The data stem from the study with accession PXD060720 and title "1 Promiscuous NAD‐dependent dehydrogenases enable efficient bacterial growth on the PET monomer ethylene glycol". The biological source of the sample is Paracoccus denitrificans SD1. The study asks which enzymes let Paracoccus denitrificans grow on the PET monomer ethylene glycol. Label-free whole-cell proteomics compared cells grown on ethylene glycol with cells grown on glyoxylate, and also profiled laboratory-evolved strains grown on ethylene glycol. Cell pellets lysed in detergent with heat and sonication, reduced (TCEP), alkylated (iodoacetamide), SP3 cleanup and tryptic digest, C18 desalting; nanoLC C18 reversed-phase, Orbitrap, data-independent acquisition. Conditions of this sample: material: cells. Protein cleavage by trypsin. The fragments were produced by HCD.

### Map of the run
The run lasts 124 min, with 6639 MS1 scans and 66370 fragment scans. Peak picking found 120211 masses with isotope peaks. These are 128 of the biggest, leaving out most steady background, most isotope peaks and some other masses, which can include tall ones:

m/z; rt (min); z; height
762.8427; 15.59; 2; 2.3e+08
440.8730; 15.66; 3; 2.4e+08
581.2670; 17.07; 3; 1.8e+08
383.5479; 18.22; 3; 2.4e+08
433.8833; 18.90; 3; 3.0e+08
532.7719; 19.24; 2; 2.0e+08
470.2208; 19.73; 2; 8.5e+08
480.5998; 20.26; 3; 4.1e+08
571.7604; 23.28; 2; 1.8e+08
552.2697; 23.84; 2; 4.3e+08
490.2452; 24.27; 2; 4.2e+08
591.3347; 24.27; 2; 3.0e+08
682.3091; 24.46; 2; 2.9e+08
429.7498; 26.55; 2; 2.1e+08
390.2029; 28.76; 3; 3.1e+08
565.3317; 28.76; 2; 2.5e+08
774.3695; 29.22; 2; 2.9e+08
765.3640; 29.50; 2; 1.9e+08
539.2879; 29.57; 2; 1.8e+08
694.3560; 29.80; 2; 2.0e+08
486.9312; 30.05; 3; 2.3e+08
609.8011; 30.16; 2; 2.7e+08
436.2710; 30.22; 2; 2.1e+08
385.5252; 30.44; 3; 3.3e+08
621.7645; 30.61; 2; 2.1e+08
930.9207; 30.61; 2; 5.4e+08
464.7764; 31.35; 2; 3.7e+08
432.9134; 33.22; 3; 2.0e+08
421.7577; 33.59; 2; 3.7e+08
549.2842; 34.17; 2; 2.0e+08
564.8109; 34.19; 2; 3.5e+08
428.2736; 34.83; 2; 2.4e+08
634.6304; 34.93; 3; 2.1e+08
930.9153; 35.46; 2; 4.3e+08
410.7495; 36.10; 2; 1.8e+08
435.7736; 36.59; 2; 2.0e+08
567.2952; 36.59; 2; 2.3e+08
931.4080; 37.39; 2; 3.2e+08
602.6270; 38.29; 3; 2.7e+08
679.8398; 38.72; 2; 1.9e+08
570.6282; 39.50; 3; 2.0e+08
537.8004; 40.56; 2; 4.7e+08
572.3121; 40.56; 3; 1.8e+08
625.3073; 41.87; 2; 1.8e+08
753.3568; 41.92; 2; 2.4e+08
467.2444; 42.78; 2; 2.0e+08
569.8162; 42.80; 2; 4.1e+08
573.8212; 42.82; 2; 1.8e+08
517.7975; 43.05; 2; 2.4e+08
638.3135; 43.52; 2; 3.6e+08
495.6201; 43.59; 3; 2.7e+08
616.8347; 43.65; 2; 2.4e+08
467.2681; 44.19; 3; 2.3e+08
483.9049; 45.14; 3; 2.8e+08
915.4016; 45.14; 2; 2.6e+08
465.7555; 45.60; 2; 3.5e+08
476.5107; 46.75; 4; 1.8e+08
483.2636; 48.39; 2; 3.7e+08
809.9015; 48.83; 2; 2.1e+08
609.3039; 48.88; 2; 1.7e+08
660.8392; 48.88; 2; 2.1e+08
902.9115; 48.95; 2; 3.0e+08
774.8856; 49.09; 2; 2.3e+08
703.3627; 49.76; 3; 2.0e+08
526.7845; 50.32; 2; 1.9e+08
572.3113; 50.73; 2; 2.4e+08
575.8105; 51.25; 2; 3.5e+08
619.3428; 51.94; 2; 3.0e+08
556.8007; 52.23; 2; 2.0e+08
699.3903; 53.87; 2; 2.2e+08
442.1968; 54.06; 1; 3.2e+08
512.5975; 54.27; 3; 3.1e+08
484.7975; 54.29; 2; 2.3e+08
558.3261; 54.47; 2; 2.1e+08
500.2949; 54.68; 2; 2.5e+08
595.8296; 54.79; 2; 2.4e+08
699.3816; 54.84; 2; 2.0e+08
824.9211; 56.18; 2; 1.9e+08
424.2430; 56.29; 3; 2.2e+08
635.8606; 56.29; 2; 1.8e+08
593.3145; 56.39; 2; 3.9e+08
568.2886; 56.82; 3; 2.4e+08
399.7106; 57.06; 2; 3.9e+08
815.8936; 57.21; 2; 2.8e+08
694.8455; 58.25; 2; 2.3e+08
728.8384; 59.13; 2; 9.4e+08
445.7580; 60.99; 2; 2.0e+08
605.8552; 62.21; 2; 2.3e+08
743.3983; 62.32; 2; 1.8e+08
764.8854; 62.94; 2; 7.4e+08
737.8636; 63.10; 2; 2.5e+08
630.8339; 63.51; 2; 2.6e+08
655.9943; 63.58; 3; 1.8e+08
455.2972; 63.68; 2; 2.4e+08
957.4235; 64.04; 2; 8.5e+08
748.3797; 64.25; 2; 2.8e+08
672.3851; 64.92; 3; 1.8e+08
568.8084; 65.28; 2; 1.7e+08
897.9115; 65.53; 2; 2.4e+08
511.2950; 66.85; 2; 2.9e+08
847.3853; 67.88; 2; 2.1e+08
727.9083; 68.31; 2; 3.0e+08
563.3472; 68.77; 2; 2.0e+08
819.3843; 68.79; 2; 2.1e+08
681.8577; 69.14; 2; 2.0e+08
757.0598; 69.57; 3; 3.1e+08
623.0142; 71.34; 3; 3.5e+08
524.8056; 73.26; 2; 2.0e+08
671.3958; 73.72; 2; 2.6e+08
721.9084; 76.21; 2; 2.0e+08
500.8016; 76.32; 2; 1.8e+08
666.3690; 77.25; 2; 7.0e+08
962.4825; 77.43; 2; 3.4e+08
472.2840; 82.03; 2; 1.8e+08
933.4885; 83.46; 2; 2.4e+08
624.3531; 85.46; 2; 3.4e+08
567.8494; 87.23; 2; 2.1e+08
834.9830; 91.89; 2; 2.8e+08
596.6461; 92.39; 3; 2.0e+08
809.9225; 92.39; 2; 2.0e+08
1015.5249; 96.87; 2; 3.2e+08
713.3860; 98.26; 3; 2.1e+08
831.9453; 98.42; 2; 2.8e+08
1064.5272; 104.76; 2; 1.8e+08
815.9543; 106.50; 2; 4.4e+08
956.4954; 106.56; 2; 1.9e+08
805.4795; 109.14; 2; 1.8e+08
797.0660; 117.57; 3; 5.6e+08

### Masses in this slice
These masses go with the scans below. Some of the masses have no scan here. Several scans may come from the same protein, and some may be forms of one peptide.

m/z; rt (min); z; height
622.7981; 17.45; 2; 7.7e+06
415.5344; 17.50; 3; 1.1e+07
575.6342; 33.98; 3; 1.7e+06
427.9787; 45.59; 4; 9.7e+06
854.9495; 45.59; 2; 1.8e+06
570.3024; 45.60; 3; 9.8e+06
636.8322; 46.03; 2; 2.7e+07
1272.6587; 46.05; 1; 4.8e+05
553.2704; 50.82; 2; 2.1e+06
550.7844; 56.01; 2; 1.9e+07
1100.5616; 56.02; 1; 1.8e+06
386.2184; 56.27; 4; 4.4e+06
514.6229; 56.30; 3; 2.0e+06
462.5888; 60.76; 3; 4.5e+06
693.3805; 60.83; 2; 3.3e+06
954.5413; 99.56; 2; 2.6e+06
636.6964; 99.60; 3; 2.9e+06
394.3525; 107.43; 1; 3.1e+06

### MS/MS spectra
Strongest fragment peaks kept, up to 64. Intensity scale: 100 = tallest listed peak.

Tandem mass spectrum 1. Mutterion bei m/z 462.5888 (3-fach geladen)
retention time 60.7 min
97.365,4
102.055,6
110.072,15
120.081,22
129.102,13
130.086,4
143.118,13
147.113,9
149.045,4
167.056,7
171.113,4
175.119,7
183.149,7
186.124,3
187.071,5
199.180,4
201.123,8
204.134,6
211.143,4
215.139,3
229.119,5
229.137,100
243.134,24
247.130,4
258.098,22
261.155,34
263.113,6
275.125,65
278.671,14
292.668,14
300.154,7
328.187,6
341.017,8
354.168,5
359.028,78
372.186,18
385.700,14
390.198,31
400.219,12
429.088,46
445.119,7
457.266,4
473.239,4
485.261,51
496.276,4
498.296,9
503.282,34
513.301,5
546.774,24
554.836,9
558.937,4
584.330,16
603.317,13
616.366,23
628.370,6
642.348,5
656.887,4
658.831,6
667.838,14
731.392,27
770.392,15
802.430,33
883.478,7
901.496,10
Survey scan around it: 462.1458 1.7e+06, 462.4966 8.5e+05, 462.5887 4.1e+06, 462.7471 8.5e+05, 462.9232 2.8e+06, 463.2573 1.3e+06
Labelled peaks: 147.113 y1, 204.134 y2, 261.155 y3, 390.198 y4, 503.282 y5, 616.366 y6, 731.392 y7, 802.430 y8, 901.496 y9, 275.125 b2, 485.261 b4, 243.134 b4^2, 584.330 b5, 292.668 b5^2, 328.187 b6^2, 770.392 b7, 385.700 b7^2, 883.478 b8, 129.102 y1-H2O, 130.086 y1-NH3, 186.124 y2-H2O, 372.186 y4-H2O, 354.168 b3-H2O, 247.130 a2, 457.266 a4, 143.118 int. VA-CO, 171.113 int. VA, 183.149 int. PL-CO, 187.071 int. AD, 201.123 int. DL-CO, 211.143 int. PL, 229.119 int. DL, 300.154 int. ADL, 496.276 int. PLVAD, 102.055 imm(E), 110.072 imm(H)
Peptide: HHPLVADLLEGGK - 99%
Protein: Electron transfer flavoprotein-ubiquinone oxidoreductase (Pden_0425, A1AZ45)

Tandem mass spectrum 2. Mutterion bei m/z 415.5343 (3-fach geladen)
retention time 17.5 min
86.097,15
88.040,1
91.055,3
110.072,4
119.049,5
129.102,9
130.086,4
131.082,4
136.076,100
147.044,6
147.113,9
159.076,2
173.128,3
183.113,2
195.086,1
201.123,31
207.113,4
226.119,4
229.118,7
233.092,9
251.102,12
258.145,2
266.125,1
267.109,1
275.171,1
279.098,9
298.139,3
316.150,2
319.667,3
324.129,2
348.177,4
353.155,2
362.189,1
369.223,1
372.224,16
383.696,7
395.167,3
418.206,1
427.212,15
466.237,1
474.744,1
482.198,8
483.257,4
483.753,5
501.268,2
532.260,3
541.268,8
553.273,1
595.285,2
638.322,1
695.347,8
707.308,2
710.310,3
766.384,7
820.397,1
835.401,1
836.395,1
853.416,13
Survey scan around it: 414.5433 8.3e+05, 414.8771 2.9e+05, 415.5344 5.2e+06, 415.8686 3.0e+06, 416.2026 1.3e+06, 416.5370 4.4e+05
Labelled peaks: 147.113 y1, 275.171 y2, 372.224 y3, 501.268 y4, 638.322 y5, 319.667 y5^2, 695.347 y6, 348.177 y6^2, 766.384 y7, 383.696 y7^2, 853.416 y8, 427.212 y8^2, 483.753 y9^2, 541.268 y10^2, 279.098 b2, 129.102 y1-H2O, 130.086 y1-NH3, 258.145 y2-NH3, 483.257 y4-H2O, 835.401 y8-H2O, 836.395 y8-NH3, 418.206 y8-H2O^2, 474.744 y9-H2O^2, 532.260 y10-H2O^2, 251.102 a2, 131.082 int. SA-CO, 159.076 int. SA, 173.128 int. LS-CO, 183.113 int. LS-H2O, 195.086 int. GH, 201.123 int. LS, 226.119 int. PQ, 229.118 int. DL, 266.125 int. AGH, 267.109 int. HE, 298.139 int. DLS-H2O, 316.150 int. DLS, 324.129 int. GHE, 353.155 int. SAGH, 395.167 int. AGHE, 86.097 imm(L/I), 88.040 imm(D), 110.072 imm(H), 136.076 imm(Y)
Peptide: YDLSAGHEPQK - 99%
Protein: Electron transfer flavoprotein-ubiquinone oxidoreductase (Pden_0425, A1AZ45)

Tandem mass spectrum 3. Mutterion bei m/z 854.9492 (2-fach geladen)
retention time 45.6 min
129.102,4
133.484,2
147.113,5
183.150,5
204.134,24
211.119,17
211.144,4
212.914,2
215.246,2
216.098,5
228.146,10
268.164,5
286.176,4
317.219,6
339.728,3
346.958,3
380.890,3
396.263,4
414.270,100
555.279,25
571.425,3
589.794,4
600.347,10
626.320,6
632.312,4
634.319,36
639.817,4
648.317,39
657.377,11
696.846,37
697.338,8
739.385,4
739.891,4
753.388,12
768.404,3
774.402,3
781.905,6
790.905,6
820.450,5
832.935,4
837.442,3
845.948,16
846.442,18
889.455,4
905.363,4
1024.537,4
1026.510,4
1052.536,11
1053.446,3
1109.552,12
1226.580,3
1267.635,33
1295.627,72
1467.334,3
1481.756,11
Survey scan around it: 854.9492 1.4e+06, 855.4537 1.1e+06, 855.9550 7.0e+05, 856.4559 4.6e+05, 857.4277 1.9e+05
Labelled peaks: 147.113 y1, 204.134 y2, 317.219 y3, 414.270 y4, 600.347 y5, 657.377 y6, 889.455 y8, 1026.510 y9, 1481.756 y14, 228.146 b2, 820.450 b8, 1052.536 b10, 1109.552 b11, 555.279 b11^2, 1295.627 b12, 648.317 b12^2, 696.846 b13^2, 753.388 b14^2, 781.905 b15^2, 129.102 y1-H2O, 396.263 y4-H2O, 211.119 b2-NH3, 1024.537 a10, 1267.635 a12, 845.948 precursor-H2O^2, 846.442 precursor-NH3^2, 183.150 int. PL-CO, 211.144 int. PL, 268.164 int. PLG
Peptide: ARPGTVTHTMGWPLGK - 99%
Protein: Electron transfer flavoprotein-ubiquinone oxidoreductase (Pden_0425, A1AZ45)

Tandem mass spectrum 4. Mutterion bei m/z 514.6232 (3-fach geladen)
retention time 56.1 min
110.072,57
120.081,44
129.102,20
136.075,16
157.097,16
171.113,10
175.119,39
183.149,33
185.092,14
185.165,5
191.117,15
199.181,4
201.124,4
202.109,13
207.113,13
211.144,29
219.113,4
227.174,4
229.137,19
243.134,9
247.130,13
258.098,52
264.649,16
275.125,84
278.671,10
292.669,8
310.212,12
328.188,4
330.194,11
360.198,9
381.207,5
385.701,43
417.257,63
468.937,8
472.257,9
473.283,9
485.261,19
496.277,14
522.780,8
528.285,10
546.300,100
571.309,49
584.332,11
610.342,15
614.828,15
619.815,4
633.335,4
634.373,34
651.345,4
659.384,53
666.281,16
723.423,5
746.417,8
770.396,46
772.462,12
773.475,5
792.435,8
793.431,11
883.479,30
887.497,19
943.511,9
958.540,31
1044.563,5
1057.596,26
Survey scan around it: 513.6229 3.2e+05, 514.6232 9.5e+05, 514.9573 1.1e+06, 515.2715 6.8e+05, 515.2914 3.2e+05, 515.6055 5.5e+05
Relative to scan 1, the neutral mass is about 156.10 Da heavier. Shared peaks include scan 1's b4, b4^2, b5, b5^2, b6^2, b7, b7^2 and b8. Moved by the same mass: scan 1's y3 to 417.257 (y4 here), y4 to 546.300 (y5 here), y5 to 659.384 (y6 here), y6 to 772.462 (y7 here), y7 to 887.497 (y8 here).
Labelled peaks: 175.119 y1, 417.257 y4, 546.300 y5, 659.384 y6, 330.194 y6^2, 772.462 y7, 887.497 y8, 958.540 y9, 1057.596 y10, 634.373 y12^2, 468.937 y13^3, 275.125 b2, 485.261 b4, 243.134 b4^2, 584.332 b5, 292.669 b5^2, 328.188 b6^2, 770.396 b7, 385.701 b7^2, 883.479 b8, 528.285 y5-H2O, 264.649 y5-H2O^2, 247.130 a2, 171.113 int. VA, 183.149 int. PL-CO, 199.181 int. LL-CO, 211.144 int. PL, 227.174 int. LL, 310.212 int. PLV, 496.277 int. PLVAD, 110.072 imm(H)
Peptide: HHPLVADLLEGGKR - 99%
Protein: Electron transfer flavoprotein-ubiquinone oxidoreductase (Pden_0425, A1AZ45)

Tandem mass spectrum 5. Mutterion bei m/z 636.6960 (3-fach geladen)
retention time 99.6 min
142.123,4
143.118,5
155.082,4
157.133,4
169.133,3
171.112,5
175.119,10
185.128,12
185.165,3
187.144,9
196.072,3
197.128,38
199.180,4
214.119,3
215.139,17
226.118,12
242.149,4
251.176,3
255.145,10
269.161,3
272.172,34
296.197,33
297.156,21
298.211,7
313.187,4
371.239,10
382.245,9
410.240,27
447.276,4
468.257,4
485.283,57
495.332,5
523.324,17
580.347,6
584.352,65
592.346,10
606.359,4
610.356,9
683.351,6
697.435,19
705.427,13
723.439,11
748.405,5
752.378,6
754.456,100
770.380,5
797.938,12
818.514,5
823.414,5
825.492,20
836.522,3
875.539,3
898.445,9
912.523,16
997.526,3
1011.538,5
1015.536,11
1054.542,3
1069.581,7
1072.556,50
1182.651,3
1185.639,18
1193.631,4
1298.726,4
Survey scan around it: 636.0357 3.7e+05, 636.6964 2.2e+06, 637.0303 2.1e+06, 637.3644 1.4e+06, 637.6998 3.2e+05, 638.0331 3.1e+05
Labelled peaks: 175.119 y1, 272.172 y2, 371.239 y3, 485.283 y4, 584.352 y5, 697.435 y6, 754.456 y7, 825.492 y8, 912.523 y9, 1015.536 y10, 1072.556 y11, 1185.639 y12, 1298.726 y13, 797.938 y17^2, 215.139 b2, 610.356 b7, 723.439 b8, 836.522 b9, 255.145 y2-NH3, 468.257 y4-NH3, 997.526 y10-H2O, 1054.542 y11-H2O, 197.128 b2-H2O, 296.197 b3-H2O, 592.346 b7-H2O, 705.427 b8-H2O, 818.514 b9-H2O, 875.539 b10-H2O, 1193.631 b14-H2O, 187.144 a2, 143.118 int. LG-CO, 155.082 int. PG, 157.133 int. AL-CO, 171.112 int. LG, 185.128 int. AL, 214.119 int. VN, 226.118 int. PGA, 242.149 int. AGL, 297.156 int. PGAA, 298.211 int. ALL, 313.187 int. VNV, 410.240 int. VNVP, 523.324 int. PGAALL
Peptide: LTVPGAALLGCSAGLVNVPR - 90%
Protein: Electron transfer flavoprotein-ubiquinone oxidoreductase (Pden_0425, A1AZ45)

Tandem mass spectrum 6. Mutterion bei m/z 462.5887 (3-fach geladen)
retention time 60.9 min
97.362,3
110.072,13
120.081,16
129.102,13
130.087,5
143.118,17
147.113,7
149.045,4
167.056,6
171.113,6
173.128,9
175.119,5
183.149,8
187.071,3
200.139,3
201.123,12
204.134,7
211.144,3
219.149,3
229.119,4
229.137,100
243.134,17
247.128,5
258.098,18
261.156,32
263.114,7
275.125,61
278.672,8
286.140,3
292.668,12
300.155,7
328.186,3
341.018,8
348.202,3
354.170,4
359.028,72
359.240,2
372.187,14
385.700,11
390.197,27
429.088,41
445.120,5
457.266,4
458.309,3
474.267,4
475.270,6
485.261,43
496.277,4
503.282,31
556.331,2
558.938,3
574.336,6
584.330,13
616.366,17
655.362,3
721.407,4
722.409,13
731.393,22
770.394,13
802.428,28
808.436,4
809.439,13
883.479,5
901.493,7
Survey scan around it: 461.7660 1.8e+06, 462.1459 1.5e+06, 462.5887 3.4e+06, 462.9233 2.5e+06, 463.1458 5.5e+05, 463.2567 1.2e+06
Same precursor as scan 1 and at about the same time. The peaks in common include that scan's y2, y3, y4, y5, y6, y7, y8 and y9.
Labelled peaks: 147.113 y1, 204.134 y2, 261.156 y3, 390.197 y4, 503.282 y5, 616.366 y6, 731.393 y7, 802.428 y8, 901.493 y9, 275.125 b2, 485.261 b4, 243.134 b4^2, 584.330 b5, 292.668 b5^2, 655.362 b6, 328.186 b6^2, 770.394 b7, 385.700 b7^2, 883.479 b8, 129.102 y1-H2O, 130.087 y1-NH3, 372.187 y4-H2O, 354.170 b3-H2O, 247.128 a2, 457.266 a4, 556.331 a5, 143.118 int. VA-CO, 171.113 int. VA, 183.149 int. PL-CO, 187.071 int. AD, 201.123 int. DL-CO, 211.144 int. PL, 229.119 int. DL, 286.140 int. VAD, 300.155 int. ADL, 348.202 int. HPL, 496.277 int. PLVAD, 110.072 imm(H)
Peptide: HHPLVADLLEGGK - 99%
Protein: Electron transfer flavoprotein-ubiquinone oxidoreductase (Pden_0425, A1AZ45)

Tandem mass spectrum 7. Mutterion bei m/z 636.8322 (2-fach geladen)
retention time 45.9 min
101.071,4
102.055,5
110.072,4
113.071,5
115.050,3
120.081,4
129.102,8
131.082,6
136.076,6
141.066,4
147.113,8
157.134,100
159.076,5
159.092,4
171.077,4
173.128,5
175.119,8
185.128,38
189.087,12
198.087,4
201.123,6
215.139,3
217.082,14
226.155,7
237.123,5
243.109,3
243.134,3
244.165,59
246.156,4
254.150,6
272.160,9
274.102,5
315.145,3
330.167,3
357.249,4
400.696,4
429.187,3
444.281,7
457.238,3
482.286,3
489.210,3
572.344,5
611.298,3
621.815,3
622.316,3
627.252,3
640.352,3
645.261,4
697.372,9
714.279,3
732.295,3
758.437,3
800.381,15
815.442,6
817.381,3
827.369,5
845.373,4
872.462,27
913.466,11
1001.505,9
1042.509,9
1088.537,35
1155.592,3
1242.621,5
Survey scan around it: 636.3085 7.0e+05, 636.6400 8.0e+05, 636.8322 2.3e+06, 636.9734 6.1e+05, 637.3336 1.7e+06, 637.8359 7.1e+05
Labelled peaks: 147.113 y1, 244.165 y2, 357.249 y3, 444.281 y4, 572.344 y5, 815.442 y7, 872.462 y8, 1001.505 y9, 1088.537 y10, 185.128 b2, 272.160 b3, 129.102 y1-H2O, 226.155 y2-H2O, 254.150 b3-H2O, 157.134 a2, 115.050 int. GG, 173.128 int. IS-CO, 189.087 int. SE-CO, 201.123 int. IS, 217.082 int. SE, 274.102 int. SEG, 315.145 int. WQ, 330.167 int. ISE, 429.187 int. GGWQ, 101.071 imm(Q), 102.055 imm(E), 159.092 imm(W)
Peptide: AISEGGWQSIPK - 99%
Protein: Electron transfer flavoprotein-ubiquinone oxidoreductase (Pden_0425, A1AZ45)

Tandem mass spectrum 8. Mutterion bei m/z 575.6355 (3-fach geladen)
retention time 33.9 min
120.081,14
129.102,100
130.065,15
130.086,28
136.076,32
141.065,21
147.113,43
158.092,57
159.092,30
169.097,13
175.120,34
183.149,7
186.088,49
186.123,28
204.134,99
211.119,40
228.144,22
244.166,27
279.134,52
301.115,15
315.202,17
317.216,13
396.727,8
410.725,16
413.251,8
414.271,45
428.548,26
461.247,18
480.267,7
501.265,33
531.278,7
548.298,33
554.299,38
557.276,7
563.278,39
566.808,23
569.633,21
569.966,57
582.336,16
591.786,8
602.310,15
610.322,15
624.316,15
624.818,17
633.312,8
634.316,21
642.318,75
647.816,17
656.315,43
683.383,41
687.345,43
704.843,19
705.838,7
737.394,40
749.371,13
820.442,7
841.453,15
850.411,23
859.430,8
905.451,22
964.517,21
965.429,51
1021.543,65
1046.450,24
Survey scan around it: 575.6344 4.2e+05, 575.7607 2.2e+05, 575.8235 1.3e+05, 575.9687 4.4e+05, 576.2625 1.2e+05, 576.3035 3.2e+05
Relative to scan 3, the neutral mass is about 16.00 Da heavier. The peaks in common include that scan's b2, b8, y1, y2, y3 and y4. Shifted by that mass, divided by the ion's charge: scan 3's b11^2 to 563.278, b12^2 to 656.315, b13^2 to 704.843, y8 to 905.451.
Labelled peaks: 147.113 y1, 204.134 y2, 317.216 y3, 414.271 y4, 905.451 y8, 228.144 b2, 582.336 b6, 683.383 b7, 820.442 b8, 410.725 b8^2, 461.247 b9^2, 563.278 b11^2, 656.315 b12^2, 704.843 b13^2, 129.102 y1-H2O, 130.086 y1-NH3, 186.123 y2-H2O, 841.453 y8-CH4SO, 211.119 b2-NH3, 554.299 precursor-CH4SO^3, 569.633 precursor-H2O^3, 159.092 imm(W)
Peptide: ARPGTVTHTM(+15.99)GWPLGK - 99%
Protein: Electron transfer flavoprotein-ubiquinone oxidoreductase (Pden_0425, A1AZ45)
Apparently also in the isolation window: NADYWGEAPK, 2+, precursor 575.76. Ions: 186.088 b2, 244.166 y2, 301.115 b3, 315.202 y3, 501.265 y5, 687.345 y6, 850.411 y7, 965.429 y8

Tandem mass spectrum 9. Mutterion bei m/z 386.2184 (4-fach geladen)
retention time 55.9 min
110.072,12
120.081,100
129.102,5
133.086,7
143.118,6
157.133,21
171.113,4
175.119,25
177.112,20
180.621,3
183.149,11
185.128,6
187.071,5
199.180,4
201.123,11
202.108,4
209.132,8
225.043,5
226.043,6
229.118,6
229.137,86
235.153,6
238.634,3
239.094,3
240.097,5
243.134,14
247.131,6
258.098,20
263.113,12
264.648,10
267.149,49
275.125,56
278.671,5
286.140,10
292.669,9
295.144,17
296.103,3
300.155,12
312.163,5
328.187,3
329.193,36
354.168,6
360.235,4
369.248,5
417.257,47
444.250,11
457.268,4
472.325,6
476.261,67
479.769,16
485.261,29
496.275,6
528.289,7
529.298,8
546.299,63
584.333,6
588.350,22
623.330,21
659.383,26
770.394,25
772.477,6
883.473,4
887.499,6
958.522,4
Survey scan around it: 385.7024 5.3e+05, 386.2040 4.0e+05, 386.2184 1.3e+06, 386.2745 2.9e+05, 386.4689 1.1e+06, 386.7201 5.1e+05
The same neutral mass as scan 4, at another charge and at about the same time. The peaks in common include scan 4's b7, b8, y1, y4, y5, y6, y8 and y9.
Labelled peaks: 175.119 y1, 360.235 y3, 180.621 y3^2, 417.257 y4, 209.132 y4^2, 546.299 y5, 659.383 y6, 887.499 y8, 444.250 y8^2, 958.522 y9, 479.769 y9^2, 529.298 y10^2, 275.125 b2, 485.261 b4, 243.134 b4^2, 584.333 b5, 292.669 b5^2, 328.187 b6^2, 770.394 b7, 883.473 b8, 528.289 y5-H2O, 264.648 y5-H2O^2, 354.168 b3-H2O, 247.131 a2, 457.268 a4, 286.140 int. VAD, 300.155 int. ADL, 496.275 int. PLVAD, 110.072 imm(H)
Peptide: HHPLVADLLEGGKR - 99%
Protein: Electron transfer flavoprotein-ubiquinone oxidoreductase (Pden_0425, A1AZ45)

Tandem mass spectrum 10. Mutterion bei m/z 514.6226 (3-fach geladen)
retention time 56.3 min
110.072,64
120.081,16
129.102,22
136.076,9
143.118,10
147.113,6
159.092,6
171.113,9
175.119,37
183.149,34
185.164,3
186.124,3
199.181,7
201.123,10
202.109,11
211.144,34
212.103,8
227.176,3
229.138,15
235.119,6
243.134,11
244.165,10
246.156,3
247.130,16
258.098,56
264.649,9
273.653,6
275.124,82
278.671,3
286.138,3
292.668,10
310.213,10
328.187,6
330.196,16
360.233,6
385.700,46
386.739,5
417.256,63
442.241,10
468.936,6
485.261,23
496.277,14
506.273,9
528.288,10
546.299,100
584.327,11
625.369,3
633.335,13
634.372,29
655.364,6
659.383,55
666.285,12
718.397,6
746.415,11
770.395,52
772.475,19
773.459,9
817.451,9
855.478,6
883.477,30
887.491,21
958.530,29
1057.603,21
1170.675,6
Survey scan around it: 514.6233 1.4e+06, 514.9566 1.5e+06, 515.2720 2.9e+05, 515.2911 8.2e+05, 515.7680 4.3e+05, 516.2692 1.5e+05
The same neutral mass as scan 9, at another charge and at about the same time. The peaks in common include scan 9's b8, y1, y3, y4, y5, y6, y8 and y9.
Labelled peaks: 175.119 y1, 360.233 y3, 417.256 y4, 546.299 y5, 273.653 y5^2, 659.383 y6, 330.196 y6^2, 386.739 y7^2, 887.491 y8, 958.530 y9, 1057.603 y10, 1170.675 y11, 634.372 y12^2, 468.936 y13^3, 275.124 b2, 485.261 b4, 243.134 b4^2, 584.327 b5, 292.668 b5^2, 655.364 b6, 328.187 b6^2, 770.395 b7, 385.700 b7^2, 883.477 b8, 442.241 b8^2, 528.288 y5-H2O, 264.649 y5-H2O^2, 625.369 y12-H2O^2, 247.130 a2, 855.478 a8, 143.118 int. VA-CO, 171.113 int. VA, 183.149 int. PL-CO, 186.124 int. GK, 199.181 int. LL-CO, 211.144 int. PL, 227.176 int. LL, 235.119 int. HP, 286.138 int. VAD, 310.213 int. PLV, 496.277 int. PLVAD, 110.072 imm(H)
Peptide: HHPLVADLLEGGKR - 99%
Protein: Electron transfer flavoprotein-ubiquinone oxidoreductase (Pden_0425, A1AZ45)

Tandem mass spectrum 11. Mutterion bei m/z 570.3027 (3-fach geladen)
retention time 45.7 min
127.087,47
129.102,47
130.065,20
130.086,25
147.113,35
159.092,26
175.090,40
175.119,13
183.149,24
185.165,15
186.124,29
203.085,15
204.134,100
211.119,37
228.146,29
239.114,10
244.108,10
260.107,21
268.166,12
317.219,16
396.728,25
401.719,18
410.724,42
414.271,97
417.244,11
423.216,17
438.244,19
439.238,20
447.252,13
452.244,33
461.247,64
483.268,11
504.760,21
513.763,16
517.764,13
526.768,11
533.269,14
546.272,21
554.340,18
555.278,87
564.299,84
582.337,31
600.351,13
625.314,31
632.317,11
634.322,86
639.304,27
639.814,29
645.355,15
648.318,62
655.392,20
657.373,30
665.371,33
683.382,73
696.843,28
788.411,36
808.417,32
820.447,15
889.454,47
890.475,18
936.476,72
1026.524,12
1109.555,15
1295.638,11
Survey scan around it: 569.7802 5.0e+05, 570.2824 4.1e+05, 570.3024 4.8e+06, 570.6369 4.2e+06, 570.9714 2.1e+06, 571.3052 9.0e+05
Same neutral mass as scan 3, at another charge and at about the same time. Shared peaks include that scan's y1, y2, y3, y4, y5, y6, y8 and y9.
Labelled peaks: 147.113 y1, 204.134 y2, 317.219 y3, 414.271 y4, 600.351 y5, 657.373 y6, 788.411 y7, 889.454 y8, 1026.524 y9, 513.763 y9^2, 228.146 b2, 483.268 b5, 582.337 b6, 683.382 b7, 820.447 b8, 410.724 b8^2, 461.247 b9^2, 526.768 b10^2, 1109.555 b11, 555.278 b11^2, 1295.638 b12, 648.318 b12^2, 696.843 b13^2, 129.102 y1-H2O, 130.086 y1-NH3, 186.124 y2-H2O, 504.760 y9-H2O^2, 211.119 b2-NH3, 665.371 b7-H2O, 401.719 b8-H2O^2, 452.244 b9-H2O^2, 517.764 b10-H2O^2, 546.272 b11-H2O^2, 639.814 b12-NH3^2, 554.340 a6, 655.392 a7, 564.299 precursor-H2O^3, 239.114 int. TH, 244.108 int. GW, 268.166 int. PLG, 159.092 imm(W)
Peptide: ARPGTVTHTMGWPLGK - 99%
Protein: Electron transfer flavoprotein-ubiquinone oxidoreductase (Pden_0425, A1AZ45)

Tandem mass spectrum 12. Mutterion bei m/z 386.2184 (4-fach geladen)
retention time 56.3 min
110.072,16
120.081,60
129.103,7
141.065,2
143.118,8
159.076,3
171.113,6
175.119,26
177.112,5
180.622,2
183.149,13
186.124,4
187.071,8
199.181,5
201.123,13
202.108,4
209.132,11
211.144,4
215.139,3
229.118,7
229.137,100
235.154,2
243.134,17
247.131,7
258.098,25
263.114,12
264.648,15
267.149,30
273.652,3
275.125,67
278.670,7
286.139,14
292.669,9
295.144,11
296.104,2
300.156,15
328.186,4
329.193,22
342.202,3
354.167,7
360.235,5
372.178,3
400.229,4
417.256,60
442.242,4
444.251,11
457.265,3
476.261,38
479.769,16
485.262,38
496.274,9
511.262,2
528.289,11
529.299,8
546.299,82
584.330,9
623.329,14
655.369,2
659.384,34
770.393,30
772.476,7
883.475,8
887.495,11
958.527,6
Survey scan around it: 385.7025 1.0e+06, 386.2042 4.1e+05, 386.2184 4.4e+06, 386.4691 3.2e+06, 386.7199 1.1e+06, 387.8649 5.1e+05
The same precursor as scan 9 and at about the same time. Recurring here: that scan's y4^2, y5, y6, y8, y8^2, y9, y9^2 and y10^2.
Labelled peaks: 175.119 y1, 360.235 y3, 180.622 y3^2, 417.256 y4, 209.132 y4^2, 546.299 y5, 273.652 y5^2, 659.384 y6, 887.495 y8, 444.251 y8^2, 958.527 y9, 479.769 y9^2, 529.299 y10^2, 275.125 b2, 372.178 b3, 485.262 b4, 243.134 b4^2, 584.330 b5, 292.669 b5^2, 655.369 b6, 328.186 b6^2, 770.393 b7, 883.475 b8, 442.242 b8^2, 400.229 y4-NH3, 528.289 y5-H2O, 264.648 y5-H2O^2, 354.167 b3-H2O, 247.131 a2, 457.265 a4, 143.118 int. VA-CO, 159.076 int. AD-CO, 171.113 int. VA, 183.149 int. PL-CO, 186.124 int. GK, 187.071 int. AD, 201.123 int. DL-CO, 211.144 int. PL, 229.118 int. DL, 286.139 int. VAD, 300.156 int. ADL, 342.202 int. DLL, 496.274 int. PLVAD, 110.072 imm(H)
Peptide: HHPLVADLLEGGKR - 99%
Protein: Electron transfer flavoprotein-ubiquinone oxidoreductase (Pden_0425, A1AZ45)

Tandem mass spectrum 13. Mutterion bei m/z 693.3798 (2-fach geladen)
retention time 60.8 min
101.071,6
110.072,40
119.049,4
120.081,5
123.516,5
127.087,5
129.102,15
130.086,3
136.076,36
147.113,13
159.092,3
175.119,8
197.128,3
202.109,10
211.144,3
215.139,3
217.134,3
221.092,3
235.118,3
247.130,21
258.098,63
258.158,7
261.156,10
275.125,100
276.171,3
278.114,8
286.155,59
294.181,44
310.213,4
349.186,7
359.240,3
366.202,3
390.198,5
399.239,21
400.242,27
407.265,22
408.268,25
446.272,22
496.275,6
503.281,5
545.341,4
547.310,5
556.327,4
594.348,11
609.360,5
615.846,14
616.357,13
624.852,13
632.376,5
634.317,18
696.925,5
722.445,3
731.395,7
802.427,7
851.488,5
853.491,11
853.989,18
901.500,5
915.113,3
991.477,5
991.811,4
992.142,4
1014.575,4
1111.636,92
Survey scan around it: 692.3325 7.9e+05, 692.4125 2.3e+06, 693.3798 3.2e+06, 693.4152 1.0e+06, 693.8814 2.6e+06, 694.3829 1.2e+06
Same neutral mass as scan 1, in a different charge state and at about the same time. The peaks in common include that scan's b2, y1, y3, y4, y5, y7, y8 and y9.
Labelled peaks: 147.113 y1, 261.156 y3, 390.198 y4, 503.281 y5, 731.395 y7, 366.202 y7^2, 802.427 y8, 901.500 y9, 1014.575 y10, 1111.636 y11, 556.327 y11^2, 624.852 y12^2, 275.125 b2, 129.102 y1-H2O, 130.086 y1-NH3, 547.310 y11-H2O^2, 615.846 y12-H2O^2, 247.130 a2, 211.144 int. PL, 235.118 int. HP, 310.213 int. PLV, 496.275 int. PLVAD, 609.360 int. PLVADL, 110.072 imm(H)
Peptide: HHPLVADLLEGGK - 99%
Protein: Electron transfer flavoprotein-ubiquinone oxidoreductase (Pden_0425, A1AZ45)

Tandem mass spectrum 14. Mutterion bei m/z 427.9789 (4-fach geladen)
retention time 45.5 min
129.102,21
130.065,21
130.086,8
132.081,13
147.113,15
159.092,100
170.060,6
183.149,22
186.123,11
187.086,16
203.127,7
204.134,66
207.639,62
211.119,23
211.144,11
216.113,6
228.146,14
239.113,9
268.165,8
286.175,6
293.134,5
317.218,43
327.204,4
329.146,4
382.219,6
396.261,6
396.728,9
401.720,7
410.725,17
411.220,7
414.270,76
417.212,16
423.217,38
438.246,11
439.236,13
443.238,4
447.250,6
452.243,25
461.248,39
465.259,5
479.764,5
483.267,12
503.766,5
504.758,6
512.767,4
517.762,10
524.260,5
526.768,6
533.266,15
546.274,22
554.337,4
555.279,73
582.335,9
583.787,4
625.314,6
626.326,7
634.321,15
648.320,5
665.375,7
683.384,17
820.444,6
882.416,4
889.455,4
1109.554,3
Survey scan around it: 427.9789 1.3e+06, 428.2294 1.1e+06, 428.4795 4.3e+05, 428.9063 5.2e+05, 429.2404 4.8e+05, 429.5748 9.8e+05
The same neutral mass as scan 11, in a different charge state and at about the same time. The peaks in common include scan 11's b11, b11^2, b12^2, y1, y2, y3, y4 and y8.
Labelled peaks: 147.113 y1, 204.134 y2, 317.218 y3, 414.270 y4, 207.639 y4^2, 889.455 y8, 228.146 b2, 382.219 b4, 483.267 b5, 582.335 b6, 683.384 b7, 820.444 b8, 410.725 b8^2, 461.248 b9^2, 526.768 b10^2, 1109.554 b11, 555.279 b11^2, 648.320 b12^2, 129.102 y1-H2O, 130.086 y1-NH3, 186.123 y2-H2O, 396.261 y4-H2O, 504.758 y9-H2O^2, 211.119 b2-NH3, 465.259 b5-H2O, 665.375 b7-H2O, 401.720 b8-H2O^2, 452.243 b9-H2O^2, 517.762 b10-H2O^2, 546.274 b11-H2O^2, 554.337 a6, 183.149 int. PL-CO, 211.144 int. PL, 239.113 int. TH, 268.165 int. PLG, 159.092 imm(W)
Peptide: ARPGTVTHTMGWPLGK - 99%
Protein: Electron transfer flavoprotein-ubiquinone oxidoreductase (Pden_0425, A1AZ45)

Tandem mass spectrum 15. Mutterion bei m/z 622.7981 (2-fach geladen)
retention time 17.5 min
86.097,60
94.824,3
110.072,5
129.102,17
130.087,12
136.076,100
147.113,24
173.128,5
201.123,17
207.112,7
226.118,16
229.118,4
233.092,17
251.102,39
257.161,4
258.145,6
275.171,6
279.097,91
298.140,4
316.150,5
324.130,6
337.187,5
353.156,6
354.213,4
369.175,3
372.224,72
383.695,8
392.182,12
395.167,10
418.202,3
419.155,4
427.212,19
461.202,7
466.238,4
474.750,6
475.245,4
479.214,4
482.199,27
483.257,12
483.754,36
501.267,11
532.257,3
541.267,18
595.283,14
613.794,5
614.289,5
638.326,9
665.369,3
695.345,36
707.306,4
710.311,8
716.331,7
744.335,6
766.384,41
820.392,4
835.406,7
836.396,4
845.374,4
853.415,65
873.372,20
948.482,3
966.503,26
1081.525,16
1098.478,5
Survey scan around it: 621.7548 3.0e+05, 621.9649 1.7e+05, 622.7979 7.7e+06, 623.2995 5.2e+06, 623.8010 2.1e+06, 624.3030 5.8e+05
The same neutral mass as scan 2, at another charge and at about the same time. Shared peaks include that scan's y5, y6, y7, y7^2, y8, y8^2, y9^2 and y10^2.
Labelled peaks: 147.113 y1, 275.171 y2, 372.224 y3, 501.267 y4, 638.326 y5, 695.345 y6, 766.384 y7, 383.695 y7^2, 853.415 y8, 427.212 y8^2, 966.503 y9, 483.754 y9^2, 1081.525 y10, 541.267 y10^2, 279.097 b2, 392.182 b3, 479.214 b4, 744.335 b7, 873.372 b8, 1098.478 b10, 129.102 y1-H2O, 130.087 y1-NH3, 257.161 y2-H2O, 258.145 y2-NH3, 354.213 y3-H2O, 483.257 y4-H2O, 835.406 y8-H2O, 836.396 y8-NH3, 418.202 y8-H2O^2, 948.482 y9-H2O, 474.750 y9-H2O^2, 475.245 y9-NH3^2, 532.257 y10-H2O^2, 461.202 b4-H2O, 251.102 a2, 716.331 a7, 845.374 a8, 613.794 precursor-H2O^2, 614.289 precursor-NH3^2, 173.128 int. LS-CO, 201.123 int. LS, 226.118 int. PQ, 229.118 int. DL, 298.140 int. DLS-H2O, 316.150 int. DLS, 324.130 int. GHE, 353.156 int. SAGH, 395.167 int. AGHE, 86.097 imm(L/I), 110.072 imm(H), 136.076 imm(Y)
Peptide: YDLSAGHEPQK - 99%
Protein: Electron transfer flavoprotein-ubiquinone oxidoreductase (Pden_0425, A1AZ45)

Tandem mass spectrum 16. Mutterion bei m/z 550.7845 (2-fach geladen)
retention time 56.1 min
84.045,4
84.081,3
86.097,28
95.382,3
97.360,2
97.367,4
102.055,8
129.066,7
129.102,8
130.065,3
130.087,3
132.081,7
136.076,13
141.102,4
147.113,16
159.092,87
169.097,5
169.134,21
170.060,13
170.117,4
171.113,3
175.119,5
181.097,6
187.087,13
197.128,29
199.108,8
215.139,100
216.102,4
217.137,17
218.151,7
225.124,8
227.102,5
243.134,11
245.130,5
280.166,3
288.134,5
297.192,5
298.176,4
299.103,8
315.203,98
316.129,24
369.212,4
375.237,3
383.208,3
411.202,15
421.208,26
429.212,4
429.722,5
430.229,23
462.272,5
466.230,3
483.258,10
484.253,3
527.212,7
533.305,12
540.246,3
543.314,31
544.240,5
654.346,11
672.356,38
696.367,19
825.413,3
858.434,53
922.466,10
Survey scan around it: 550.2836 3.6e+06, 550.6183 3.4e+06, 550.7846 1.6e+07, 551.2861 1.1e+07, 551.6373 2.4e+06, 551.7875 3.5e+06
Labelled peaks: 147.113 y1, 218.151 y2, 315.203 y3, 430.229 y4, 543.314 y5, 672.356 y6, 858.434 y7, 429.722 y7^2, 243.134 b2, 429.212 b3, 129.102 y1-H2O, 130.087 y1-NH3, 297.192 y3-H2O, 298.176 y3-NH3, 654.346 y6-H2O, 421.208 y7-NH3^2, 225.124 b2-H2O, 411.202 b3-H2O, 540.246 b4-H2O, 102.055 a1, 215.139 a2, 141.102 int. PA-CO, 169.097 int. PA, 288.134 int. WE-CO, 316.129 int. WE, 544.240 int. WEID, 84.045 imm(E-H2O), 84.081 imm(K-NH3), 86.097 imm(L/I), 159.092 imm(W)
Peptide: EIWEIDPAK - 99%
Protein: Electron transfer flavoprotein-ubiquinone oxidoreductase (Pden_0425, A1AZ45)

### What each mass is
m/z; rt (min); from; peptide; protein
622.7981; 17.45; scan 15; YDLSAGHEPQK; Electron transfer flavoprotein-ubiquinone oxidoreductase (A1AZ45)
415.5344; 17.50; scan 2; YDLSAGHEPQK; Electron transfer flavoprotein-ubiquinone oxidoreductase (A1AZ45)
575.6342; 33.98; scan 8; ARPGTVTHTM(+15.99)GWPLGK; Electron transfer flavoprotein-ubiquinone oxidoreductase (A1AZ45)
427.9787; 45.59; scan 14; ARPGTVTHTMGWPLGK; Electron transfer flavoprotein-ubiquinone oxidoreductase (A1AZ45)
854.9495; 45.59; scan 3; ARPGTVTHTMGWPLGK; Electron transfer flavoprotein-ubiquinone oxidoreductase (A1AZ45)
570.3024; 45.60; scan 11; ARPGTVTHTMGWPLGK; Electron transfer flavoprotein-ubiquinone oxidoreductase (A1AZ45)
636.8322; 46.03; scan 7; AISEGGWQSIPK; Electron transfer flavoprotein-ubiquinone oxidoreductase (A1AZ45)
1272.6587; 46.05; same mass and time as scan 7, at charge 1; AISEGGWQSIPK; Electron transfer flavoprotein-ubiquinone oxidoreductase (A1AZ45)
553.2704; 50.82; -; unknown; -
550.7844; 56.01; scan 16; EIWEIDPAK; Electron transfer flavoprotein-ubiquinone oxidoreductase (A1AZ45)
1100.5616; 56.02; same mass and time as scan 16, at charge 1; EIWEIDPAK; Electron transfer flavoprotein-ubiquinone oxidoreductase (A1AZ45)
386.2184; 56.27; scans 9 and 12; HHPLVADLLEGGKR; Electron transfer flavoprotein-ubiquinone oxidoreductase (A1AZ45)
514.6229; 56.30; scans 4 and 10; HHPLVADLLEGGKR; Electron transfer flavoprotein-ubiquinone oxidoreductase (A1AZ45)
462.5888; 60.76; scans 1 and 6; HHPLVADLLEGGK; Electron transfer flavoprotein-ubiquinone oxidoreductase (A1AZ45)
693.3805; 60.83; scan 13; HHPLVADLLEGGK; Electron transfer flavoprotein-ubiquinone oxidoreductase (A1AZ45)
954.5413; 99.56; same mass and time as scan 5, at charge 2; LTVPGAALLGCSAGLVNVPR; Electron transfer flavoprotein-ubiquinone oxidoreductase (A1AZ45)
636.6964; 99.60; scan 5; LTVPGAALLGCSAGLVNVPR; Electron transfer flavoprotein-ubiquinone oxidoreductase (A1AZ45)
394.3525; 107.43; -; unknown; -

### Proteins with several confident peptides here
- Scans 1, 2, 3, 4, 5, 6, 7, 8, 9, 10, 11, 12, 13, 14, 15 and 16: 7 peptides of Electron transfer flavoprotein-ubiquinone oxidoreductase (Pden_0425, A1AZ45). These scans cover residues 198-208, 215-239, 281-294 and 301-332 of its 548 residues.